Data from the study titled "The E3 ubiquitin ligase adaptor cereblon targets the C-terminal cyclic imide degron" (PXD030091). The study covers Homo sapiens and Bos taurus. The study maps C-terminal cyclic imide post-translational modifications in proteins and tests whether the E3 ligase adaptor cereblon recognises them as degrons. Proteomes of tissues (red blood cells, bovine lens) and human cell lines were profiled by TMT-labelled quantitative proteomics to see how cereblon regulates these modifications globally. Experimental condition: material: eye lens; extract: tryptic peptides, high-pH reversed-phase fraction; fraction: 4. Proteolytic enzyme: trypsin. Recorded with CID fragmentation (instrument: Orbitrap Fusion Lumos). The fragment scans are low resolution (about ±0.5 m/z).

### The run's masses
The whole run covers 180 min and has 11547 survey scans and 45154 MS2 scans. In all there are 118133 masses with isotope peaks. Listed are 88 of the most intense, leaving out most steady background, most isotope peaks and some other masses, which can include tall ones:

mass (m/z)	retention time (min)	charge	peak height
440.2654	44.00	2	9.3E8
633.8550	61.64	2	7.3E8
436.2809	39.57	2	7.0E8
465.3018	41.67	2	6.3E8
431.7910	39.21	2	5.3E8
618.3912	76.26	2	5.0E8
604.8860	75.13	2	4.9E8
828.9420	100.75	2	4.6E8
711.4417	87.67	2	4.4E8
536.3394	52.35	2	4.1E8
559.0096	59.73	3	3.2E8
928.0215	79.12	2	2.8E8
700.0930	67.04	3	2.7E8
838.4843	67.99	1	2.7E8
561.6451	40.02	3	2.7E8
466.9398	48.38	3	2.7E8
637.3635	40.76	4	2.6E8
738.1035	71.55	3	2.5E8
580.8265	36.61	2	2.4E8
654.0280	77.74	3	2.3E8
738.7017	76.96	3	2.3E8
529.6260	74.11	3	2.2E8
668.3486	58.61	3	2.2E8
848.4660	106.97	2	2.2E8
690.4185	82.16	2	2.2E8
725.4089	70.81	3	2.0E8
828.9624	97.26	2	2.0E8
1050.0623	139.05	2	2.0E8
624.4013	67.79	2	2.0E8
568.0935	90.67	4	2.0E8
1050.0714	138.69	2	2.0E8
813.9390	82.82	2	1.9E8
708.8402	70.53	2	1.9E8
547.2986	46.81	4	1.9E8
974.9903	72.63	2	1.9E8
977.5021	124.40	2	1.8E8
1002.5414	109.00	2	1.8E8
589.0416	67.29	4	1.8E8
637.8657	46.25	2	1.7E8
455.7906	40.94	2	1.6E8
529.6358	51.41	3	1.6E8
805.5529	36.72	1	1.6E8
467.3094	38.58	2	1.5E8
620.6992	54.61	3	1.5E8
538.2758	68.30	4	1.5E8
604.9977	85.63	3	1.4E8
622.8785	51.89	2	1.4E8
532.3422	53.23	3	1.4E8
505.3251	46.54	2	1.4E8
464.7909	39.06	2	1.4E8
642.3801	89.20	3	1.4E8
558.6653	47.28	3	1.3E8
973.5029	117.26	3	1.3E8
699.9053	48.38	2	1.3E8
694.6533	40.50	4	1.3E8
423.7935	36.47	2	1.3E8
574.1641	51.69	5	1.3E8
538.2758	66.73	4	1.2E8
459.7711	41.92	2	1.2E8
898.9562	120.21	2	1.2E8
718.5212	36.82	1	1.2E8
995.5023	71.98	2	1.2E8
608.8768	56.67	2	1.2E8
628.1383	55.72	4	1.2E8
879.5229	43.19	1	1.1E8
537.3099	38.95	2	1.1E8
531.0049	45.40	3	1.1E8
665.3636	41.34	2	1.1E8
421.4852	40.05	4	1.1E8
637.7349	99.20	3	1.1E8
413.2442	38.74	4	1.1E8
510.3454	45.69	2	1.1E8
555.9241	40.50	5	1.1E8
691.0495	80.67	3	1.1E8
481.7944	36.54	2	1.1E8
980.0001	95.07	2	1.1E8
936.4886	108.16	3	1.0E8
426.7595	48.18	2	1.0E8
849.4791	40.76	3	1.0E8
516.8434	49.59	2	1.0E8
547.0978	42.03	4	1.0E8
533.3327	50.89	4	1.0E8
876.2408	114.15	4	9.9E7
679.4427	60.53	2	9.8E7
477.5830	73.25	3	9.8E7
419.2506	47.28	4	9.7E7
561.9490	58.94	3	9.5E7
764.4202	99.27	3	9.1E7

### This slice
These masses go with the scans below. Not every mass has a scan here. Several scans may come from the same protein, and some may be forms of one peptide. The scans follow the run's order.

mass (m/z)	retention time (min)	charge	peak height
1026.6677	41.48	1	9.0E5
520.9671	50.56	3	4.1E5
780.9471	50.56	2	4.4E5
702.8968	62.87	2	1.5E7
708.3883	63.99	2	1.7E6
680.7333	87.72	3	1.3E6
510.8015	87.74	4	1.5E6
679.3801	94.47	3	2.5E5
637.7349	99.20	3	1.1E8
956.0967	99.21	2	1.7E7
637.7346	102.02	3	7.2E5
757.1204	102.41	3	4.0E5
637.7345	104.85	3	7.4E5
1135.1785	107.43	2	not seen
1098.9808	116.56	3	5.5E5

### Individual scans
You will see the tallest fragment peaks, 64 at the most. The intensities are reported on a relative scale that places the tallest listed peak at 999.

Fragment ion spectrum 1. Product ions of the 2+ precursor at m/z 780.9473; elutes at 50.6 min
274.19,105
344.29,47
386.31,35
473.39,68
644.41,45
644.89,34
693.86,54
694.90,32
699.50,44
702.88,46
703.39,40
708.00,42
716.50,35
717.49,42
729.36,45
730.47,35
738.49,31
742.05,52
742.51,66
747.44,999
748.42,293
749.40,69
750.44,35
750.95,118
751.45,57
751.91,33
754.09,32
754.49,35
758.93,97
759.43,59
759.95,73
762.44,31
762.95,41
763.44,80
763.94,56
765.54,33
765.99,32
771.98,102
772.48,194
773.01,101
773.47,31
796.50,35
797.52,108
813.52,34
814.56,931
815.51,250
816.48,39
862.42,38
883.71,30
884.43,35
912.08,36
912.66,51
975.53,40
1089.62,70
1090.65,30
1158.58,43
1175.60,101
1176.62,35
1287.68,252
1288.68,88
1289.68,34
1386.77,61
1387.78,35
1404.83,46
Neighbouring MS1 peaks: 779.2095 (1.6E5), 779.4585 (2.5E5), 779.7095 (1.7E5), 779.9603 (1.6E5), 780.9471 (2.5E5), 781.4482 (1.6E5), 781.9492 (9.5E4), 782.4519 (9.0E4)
Ion assignments: 274.19 (y2), 386.31 (b1), 699.50 (b4), 729.36 (y7-H2O), 747.44 (y7), 748.42 (y7 13C), 771.98 (p-H2O++), 796.50 (b5-H2O), 797.52 (b5-NH3), 814.56 (b5), 815.51 (b5 13C), 862.42 (y8), 884.43 (b6-NH3), 975.53 (y9), 1175.60 (y11), 1176.62 (y11 13C), 1287.68 (b10), 1288.68 (b10 13C), 1386.77 (b11), 1387.78 (b11 13C)
Sequence: [TMT6plex]-RTVLDSGISEVR
Assignment confidence: 0.99
Other candidates: none
Source protein: Alpha-crystallin A chain (CRYAA, P02470)

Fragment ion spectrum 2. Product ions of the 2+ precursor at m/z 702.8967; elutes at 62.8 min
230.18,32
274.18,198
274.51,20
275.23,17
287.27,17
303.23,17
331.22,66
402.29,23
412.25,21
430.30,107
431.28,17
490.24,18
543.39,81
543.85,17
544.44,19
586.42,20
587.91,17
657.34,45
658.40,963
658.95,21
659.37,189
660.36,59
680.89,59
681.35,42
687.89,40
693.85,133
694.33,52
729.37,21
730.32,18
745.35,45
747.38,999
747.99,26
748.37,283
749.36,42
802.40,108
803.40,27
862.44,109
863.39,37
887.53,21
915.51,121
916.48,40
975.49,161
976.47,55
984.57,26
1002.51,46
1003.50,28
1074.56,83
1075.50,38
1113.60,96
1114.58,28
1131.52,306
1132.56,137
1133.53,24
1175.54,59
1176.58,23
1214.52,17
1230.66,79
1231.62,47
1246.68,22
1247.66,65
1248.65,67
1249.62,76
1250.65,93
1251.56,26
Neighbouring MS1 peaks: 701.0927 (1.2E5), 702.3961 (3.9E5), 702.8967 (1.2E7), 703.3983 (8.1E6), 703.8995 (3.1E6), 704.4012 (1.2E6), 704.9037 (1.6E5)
Against scan 1, the neutral mass is about 156.10 Da lighter. Recurring here: that scan's y2, y7, y8 and y9. Moved by the same mass: that scan's b4 to 543.39 (b3 here), b5 to 658.40 (b4 here), b10 to 1131.52 (b9 here), b11 to 1230.66 (b10 here).
Ion assignments: 274.18 (y2), 303.23 (a1), 331.22 (b1), 402.29 (a2), 412.25 (b2-H2O), 430.30 (b2), 431.28 (b2 13C), 490.24 (y4), 543.39 (b3), 658.40 (b4), 693.85 (p-H2O++), 729.37 (y7-H2O), 745.35 (b5), 747.38 (y7), 802.40 (b6), 803.40 (b6 13C), 862.44 (y8), 863.39 (y8 13C), 887.53 (a7), 915.51 (b7), 916.48 (b7 13C), 975.49 (y9), 976.47 (y9 13C), 984.57 (b8-H2O), 1002.51 (b8), 1003.50 (b8 13C), 1074.56 (y10), 1075.50 (y10 13C), 1113.60 (b9-H2O), 1131.52 (b9), 1132.56 (b9 13C), 1230.66 (b10), 1231.62 (b10 13C)
Sequence: [TMT6plex]-TVLDSGISEVR
Assignment confidence: 0.99
Other candidates: none
Source protein: Alpha-crystallin A chain (CRYAA, P02470)

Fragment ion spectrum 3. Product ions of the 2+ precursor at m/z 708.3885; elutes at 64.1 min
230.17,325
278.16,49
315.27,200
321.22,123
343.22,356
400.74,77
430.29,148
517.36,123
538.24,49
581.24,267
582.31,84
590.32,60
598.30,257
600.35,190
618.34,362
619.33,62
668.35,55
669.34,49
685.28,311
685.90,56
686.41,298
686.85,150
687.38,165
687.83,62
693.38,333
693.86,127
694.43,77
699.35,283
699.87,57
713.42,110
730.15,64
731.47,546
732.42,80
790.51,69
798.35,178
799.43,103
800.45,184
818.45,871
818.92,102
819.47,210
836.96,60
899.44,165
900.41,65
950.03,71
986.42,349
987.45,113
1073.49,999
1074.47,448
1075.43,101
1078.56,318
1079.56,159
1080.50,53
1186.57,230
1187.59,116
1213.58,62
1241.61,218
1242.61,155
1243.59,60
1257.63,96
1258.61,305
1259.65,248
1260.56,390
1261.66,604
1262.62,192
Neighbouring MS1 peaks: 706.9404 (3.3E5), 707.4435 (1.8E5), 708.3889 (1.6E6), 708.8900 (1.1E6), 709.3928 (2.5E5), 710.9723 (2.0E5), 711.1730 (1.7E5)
Ion assignments: 315.27 (a1), 321.22 (y2-NH3), 343.22 (b1), 430.29 (b2), 517.36 (b3), 581.24 (y4-NH3), 582.31 (y4-NH3 13C), 590.32 (a4), 598.30 (y4), 600.35 (b4-H2O), 618.34 (b4), 619.33 (b4 13C), 668.35 (y5-NH3), 685.28 (y5), 699.35 (p-H2O++), 713.42 (b5-H2O), 731.47 (b5), 732.42 (b5 13C), 790.51 (a6), 798.35 (y6), 799.43 (y6 13C), 800.45 (b6-H2O), 818.45 (b6), 899.44 (y7), 900.41 (y7 13C), 986.42 (y8), 987.45 (y8 13C), 1073.49 (y9), 1074.47 (y9 13C), 1078.56 (b8), 1079.56 (b8 13C), 1213.58 (a9), 1241.61 (b9), 1242.61 (b9 13C)
Sequence: [TMT6plex]-LSSTISPYYR
Assignment confidence: 0.99
Other candidates: none
Source protein: Alpha-crystallin A chain (CRYAA, P02470)

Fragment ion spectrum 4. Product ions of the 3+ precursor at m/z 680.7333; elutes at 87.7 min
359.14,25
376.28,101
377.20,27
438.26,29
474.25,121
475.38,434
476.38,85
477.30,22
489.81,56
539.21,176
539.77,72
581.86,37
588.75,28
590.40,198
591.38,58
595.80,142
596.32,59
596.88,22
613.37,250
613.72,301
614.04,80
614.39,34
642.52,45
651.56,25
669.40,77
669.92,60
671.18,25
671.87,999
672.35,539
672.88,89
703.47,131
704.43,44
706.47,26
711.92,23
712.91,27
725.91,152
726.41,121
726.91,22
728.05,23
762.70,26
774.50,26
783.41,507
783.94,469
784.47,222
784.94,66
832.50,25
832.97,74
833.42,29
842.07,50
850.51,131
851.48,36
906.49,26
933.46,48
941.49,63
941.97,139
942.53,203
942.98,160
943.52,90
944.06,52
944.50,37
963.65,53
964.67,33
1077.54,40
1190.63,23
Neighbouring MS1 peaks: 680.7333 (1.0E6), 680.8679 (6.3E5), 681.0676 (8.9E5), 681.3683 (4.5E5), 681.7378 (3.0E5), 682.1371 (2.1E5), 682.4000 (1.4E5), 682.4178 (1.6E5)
Ion assignments: 359.14 (b3), 376.28 (y1), 377.20 (y1 13C), 474.25 (b4), 475.38 (y2), 476.38 (y2 13C), 489.81 (b6++), 539.21 (b7++), 590.40 (y3), 591.38 (y3 13C), 595.80 (b8++), 613.72 (y11+++), 669.40 (b9++), 703.47 (y4), 704.43 (y4 13C), 725.91 (b10++), 783.41 (b11++), 850.51 (y5), 851.48 (y5 13C), 963.65 (y6), 964.67 (y6 13C), 1077.54 (b7), 1190.63 (b8)
Sequence: SDRDK[TMT6plex]FVIFLDVK[TMT6plex]
Assignment confidence: 0.99
Other candidates: none
Source protein: Alpha-crystallin A chain (CRYAA, P02470)

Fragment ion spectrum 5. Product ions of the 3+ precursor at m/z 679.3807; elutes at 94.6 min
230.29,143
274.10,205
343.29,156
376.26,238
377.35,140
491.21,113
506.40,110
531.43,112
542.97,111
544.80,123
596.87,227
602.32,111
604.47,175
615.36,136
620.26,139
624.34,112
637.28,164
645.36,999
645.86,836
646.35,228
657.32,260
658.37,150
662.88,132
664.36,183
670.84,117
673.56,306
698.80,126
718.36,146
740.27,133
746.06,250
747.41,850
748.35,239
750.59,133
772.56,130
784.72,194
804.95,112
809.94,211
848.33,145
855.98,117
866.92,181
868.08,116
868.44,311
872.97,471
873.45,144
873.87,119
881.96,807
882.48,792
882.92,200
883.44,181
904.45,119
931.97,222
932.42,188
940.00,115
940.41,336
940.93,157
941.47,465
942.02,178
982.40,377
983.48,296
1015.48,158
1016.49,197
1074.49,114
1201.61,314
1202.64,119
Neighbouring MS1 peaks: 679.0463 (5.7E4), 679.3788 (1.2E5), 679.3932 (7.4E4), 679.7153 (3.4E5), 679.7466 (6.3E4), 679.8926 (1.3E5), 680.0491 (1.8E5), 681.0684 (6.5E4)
Against scan 2, this peptide measures about 631.34 Da heavier. The peaks in common include that scan's y2, y7 and y10.
Ion assignments: 274.10 (y2), 531.43 (b7++ or y14+++), 645.36 (b9++), 673.56 (p-H2O+++), 740.27 (y13++), 747.41 (y7), 748.35 (y7 13C), 872.97 (b14-H2O++), 881.96 (b14++), 931.97 (b15++), 1074.49 (y10)
Sequence: [TMT6plex]-QSLFRTVLDSGISEVR
Assignment confidence: 0.90
Other candidates: none
Source protein: Alpha-crystallin A chain (CRYAA, P02470)

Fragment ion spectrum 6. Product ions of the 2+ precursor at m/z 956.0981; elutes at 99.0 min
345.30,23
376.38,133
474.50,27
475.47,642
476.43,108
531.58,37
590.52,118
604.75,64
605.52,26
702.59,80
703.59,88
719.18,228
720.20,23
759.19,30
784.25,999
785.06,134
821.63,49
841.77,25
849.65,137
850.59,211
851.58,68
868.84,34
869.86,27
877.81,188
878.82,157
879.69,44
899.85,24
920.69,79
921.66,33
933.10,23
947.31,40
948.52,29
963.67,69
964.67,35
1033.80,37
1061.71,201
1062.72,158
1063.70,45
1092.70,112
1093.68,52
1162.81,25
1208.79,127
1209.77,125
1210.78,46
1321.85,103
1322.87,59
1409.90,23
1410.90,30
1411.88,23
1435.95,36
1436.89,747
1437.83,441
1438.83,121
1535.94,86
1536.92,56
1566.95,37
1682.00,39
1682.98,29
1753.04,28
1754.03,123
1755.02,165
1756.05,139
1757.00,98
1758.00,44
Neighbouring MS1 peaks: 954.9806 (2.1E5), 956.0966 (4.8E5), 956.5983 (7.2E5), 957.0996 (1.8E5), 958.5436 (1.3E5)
Relative to scan 4, this peptide measures about 129.00 Da lighter. Shared peaks include scan 4's y1, y2, y3, y4, y5 and y6. Moved by the same mass, divided by the ion's charge: scan 4's b4 to 345.30 (b1 here), b8 to 1061.71 (b5 here), b11++ to 719.18 (b8++ here).
Ion assignments: 345.30 (b1), 376.38 (y1), 475.47 (y2), 476.43 (y2 13C), 590.52 (y3), 702.59 (b2), 703.59 (y4), 719.18 (b8++), 784.25 (y9++), 821.63 (a3), 849.65 (b3), 850.59 (y5), 851.58 (y5 13C), 920.69 (a4), 947.31 (p-H2O++), 963.67 (y6), 964.67 (y6 13C), 1033.80 (a5), 1061.71 (b5), 1062.72 (y7), 1063.70 (y7 13C), 1208.79 (b6), 1209.77 (y8), 1210.78 (y8 13C), 1321.85 (b7), 1322.87 (b7 13C), 1436.89 (b8), 1437.83 (b8 13C), 1535.94 (b9), 1536.92 (b9 13C), 1566.95 (y9)
Sequence: [TMT6plex]-DK[TMT6plex]FVIFLDVK[TMT6plex]
Assignment confidence: 0.99
Other candidates: none
Source protein: Alpha-crystallin A chain (CRYAA, P02470)

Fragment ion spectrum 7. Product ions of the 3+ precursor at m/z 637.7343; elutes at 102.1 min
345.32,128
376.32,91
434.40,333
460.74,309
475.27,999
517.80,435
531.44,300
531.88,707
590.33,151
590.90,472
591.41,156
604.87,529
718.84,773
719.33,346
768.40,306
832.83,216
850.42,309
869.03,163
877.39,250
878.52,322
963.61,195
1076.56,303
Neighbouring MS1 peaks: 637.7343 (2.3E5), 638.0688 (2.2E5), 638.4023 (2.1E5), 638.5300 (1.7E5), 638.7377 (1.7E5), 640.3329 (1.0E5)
The same neutral mass as scan 6, at another charge, but 3 min later. Shared peaks include that scan's b1, b8++, y1, y2, y3, y5 and y6.
Ion assignments: 345.32 (b1), 376.32 (y1), 475.27 (y2), 531.44 (b5++), 590.33 (y3), 604.87 (b6++), 718.84 (b8++), 768.40 (b9++), 850.42 (y5), 963.61 (y6)
Sequence: [TMT6plex]-DK[TMT6plex]FVIFLDVK[TMT6plex]
Assignment confidence: 0.99
Other candidates: none
Source protein: Alpha-crystallin A chain (CRYAA, P02470)

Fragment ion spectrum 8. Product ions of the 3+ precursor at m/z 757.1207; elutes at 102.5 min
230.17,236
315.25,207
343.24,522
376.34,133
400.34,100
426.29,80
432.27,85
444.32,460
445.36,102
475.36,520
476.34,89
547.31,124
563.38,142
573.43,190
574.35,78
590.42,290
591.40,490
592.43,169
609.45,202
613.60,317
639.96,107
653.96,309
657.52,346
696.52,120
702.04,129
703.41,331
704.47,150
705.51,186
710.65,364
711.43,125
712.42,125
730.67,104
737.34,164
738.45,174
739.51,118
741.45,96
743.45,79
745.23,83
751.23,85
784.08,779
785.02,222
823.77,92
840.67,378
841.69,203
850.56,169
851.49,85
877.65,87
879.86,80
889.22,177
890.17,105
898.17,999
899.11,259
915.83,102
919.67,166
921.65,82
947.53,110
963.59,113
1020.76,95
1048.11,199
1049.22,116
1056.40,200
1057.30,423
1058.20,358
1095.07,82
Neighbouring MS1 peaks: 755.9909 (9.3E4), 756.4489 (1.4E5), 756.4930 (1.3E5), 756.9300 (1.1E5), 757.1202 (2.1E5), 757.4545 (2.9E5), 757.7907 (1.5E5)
Compared with scan 4, the neutral mass is about 229.16 Da heavier. Shared peaks include scan 4's y1, y2, y3, y5, y6 and y11+++. Moved by the same mass, divided by the ion's charge: that scan's b7++ to 653.96, b8++ to 710.65, b10++ to 840.67, b11++ to 898.17.
Ion assignments: 376.34 (y1), 432.27 (b2), 475.36 (y2), 476.34 (y2 13C), 573.43 (y3-NH3), 574.35 (y3-NH3 13C), 590.42 (y3), 613.60 (y11+++), 653.96 (b7++), 703.41 (y4 or b4), 710.65 (b8++), 751.23 (p-H2O+++), 784.08 (y9++ or b9++), 840.67 (b10++), 850.56 (y5), 851.49 (y5 13C), 889.22 (b11-H2O++), 898.17 (b11++), 919.67 (y11++), 947.53 (b12++), 963.59 (y6)
Sequence: [TMT6plex]-SDRDK[TMT6plex]FVIFLDVK[TMT6plex]
Assignment confidence: 0.99
Other candidates: none
Source protein: Alpha-crystallin A chain (CRYAA, P02470)

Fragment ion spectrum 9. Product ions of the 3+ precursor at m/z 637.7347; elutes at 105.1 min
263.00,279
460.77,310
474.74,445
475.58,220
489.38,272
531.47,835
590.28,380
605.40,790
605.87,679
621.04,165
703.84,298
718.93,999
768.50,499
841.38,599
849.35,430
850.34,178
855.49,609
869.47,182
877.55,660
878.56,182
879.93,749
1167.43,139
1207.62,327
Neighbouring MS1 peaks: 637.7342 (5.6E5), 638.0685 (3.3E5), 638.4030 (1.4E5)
Same neutral mass as scan 6, at another charge, but 6 min later. Shared peaks include that scan's b3, b8++ and y3.
Ion assignments: 474.74 (b4++), 531.47 (b5++), 590.28 (y3), 605.87 (y8++), 718.93 (b8++), 768.50 (b9++), 849.35 (b3)
Sequence: [TMT6plex]-DK[TMT6plex]FVIFLDVK[TMT6plex]
Assignment confidence: 0.99
Other candidates: none
Source protein: Alpha-crystallin A chain (CRYAA, P02470)

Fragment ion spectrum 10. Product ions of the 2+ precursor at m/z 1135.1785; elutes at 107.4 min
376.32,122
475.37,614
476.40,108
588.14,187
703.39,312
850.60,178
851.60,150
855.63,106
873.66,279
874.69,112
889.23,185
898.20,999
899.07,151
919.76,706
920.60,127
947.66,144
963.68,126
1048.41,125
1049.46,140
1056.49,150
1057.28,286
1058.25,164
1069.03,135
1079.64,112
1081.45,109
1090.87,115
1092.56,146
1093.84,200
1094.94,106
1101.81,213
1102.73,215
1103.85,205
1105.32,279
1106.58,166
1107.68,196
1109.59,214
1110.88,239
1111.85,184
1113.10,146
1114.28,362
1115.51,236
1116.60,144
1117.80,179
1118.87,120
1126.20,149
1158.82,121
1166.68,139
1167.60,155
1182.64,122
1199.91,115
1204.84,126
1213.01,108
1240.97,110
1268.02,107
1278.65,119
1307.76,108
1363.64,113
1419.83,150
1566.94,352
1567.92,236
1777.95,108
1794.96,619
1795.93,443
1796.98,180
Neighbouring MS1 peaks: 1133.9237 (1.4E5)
The same neutral mass as scan 8, at another charge, but 5 min later. The peaks in common include that scan's b11++, b12++, y1, y2, y5, y6 and y11++.
Ion assignments: 376.32 (y1), 475.37 (y2), 476.40 (y2 13C), 588.14 (b3), 703.39 (y4 or b4), 850.60 (y5), 898.20 (b11++), 919.76 (y11++), 947.66 (b12++), 963.68 (y6), 1126.20 (p-H2O++), 1419.83 (b8), 1566.94 (y9), 1567.92 (y9 13C), 1777.95 (b11-NH3), 1794.96 (b11), 1795.93 (b11 13C)
Sequence: [TMT6plex]-SDRDK[TMT6plex]FVIFLDVK[TMT6plex]
Assignment confidence: 0.99
Other candidates: none
Source protein: Alpha-crystallin A chain (CRYAA, P02470)

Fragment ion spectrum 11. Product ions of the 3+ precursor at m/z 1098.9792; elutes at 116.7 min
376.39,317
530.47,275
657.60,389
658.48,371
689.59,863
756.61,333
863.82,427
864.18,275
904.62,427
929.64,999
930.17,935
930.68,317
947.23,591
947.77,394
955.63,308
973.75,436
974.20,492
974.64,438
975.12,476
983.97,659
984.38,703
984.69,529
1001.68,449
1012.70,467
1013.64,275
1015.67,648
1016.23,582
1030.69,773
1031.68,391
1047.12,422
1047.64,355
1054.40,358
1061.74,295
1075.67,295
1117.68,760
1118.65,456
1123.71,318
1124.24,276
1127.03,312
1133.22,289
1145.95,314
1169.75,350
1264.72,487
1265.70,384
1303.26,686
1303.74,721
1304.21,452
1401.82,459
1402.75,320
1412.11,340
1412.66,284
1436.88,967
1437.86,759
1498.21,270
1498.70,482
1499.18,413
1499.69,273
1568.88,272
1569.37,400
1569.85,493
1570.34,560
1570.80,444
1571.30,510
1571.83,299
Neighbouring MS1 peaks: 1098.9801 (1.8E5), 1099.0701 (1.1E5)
Ion assignments: 376.39 (y1), 689.59 (y4), 929.64 (y12++), 947.23 (b10++), 983.97 (y19+++), 1015.67 (b11++), 1030.69 (y7), 1031.68 (y7 13C), 1061.74 (b5), 1117.68 (y8), 1118.65 (y8 13C), 1264.72 (y9), 1265.70 (y9 13C), 1303.26 (b16++), 1401.82 (y10), 1402.75 (y10 13C), 1436.88 (b8), 1437.86 (b8 13C)
Sequence: [TMT6plex]-DK[TMT6plex]FVIFLDVK[TMT6plex]HFSPEDLTVK[TMT6plex] with an M+1 precursor
Assignment confidence: 0.90
Other candidates: none
Source protein: Alpha-crystallin A chain (CRYAA, P02470)

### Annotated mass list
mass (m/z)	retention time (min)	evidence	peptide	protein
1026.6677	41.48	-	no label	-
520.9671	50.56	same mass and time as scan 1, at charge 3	[TMT6plex]-RTVLDSGISEVR	CRYAA
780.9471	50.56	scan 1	[TMT6plex]-RTVLDSGISEVR	CRYAA
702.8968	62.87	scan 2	[TMT6plex]-TVLDSGISEVR	CRYAA
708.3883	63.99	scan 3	[TMT6plex]-LSSTISPYYR	CRYAA
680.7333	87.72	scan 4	SDRDK[TMT6plex]FVIFLDVK[TMT6plex]	CRYAA
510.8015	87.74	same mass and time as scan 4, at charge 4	SDRDK[TMT6plex]FVIFLDVK[TMT6plex]	CRYAA
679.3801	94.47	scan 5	[TMT6plex]-QSLFRTVLDSGISEVR	CRYAA
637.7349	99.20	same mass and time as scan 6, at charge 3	[TMT6plex]-DK[TMT6plex]FVIFLDVK[TMT6plex]	CRYAA
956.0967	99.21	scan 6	[TMT6plex]-DK[TMT6plex]FVIFLDVK[TMT6plex]	CRYAA
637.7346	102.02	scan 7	[TMT6plex]-DK[TMT6plex]FVIFLDVK[TMT6plex]	CRYAA
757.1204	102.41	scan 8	[TMT6plex]-SDRDK[TMT6plex]FVIFLDVK[TMT6plex]	CRYAA
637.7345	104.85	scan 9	[TMT6plex]-DK[TMT6plex]FVIFLDVK[TMT6plex]	CRYAA
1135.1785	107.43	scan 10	[TMT6plex]-SDRDK[TMT6plex]FVIFLDVK[TMT6plex]	CRYAA
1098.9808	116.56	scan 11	[TMT6plex]-DK[TMT6plex]FVIFLDVK[TMT6plex]HFSPEDLTVK[TMT6plex] with an M+1 precursor	CRYAA

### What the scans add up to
- Scans 1, 2, 3, 4, 5, 6, 7, 8, 9, 10 and 11: 7 peptides of Alpha-crystallin A chain (CRYAA, P02470). These scans cover residues 40-88 of its 173 residues.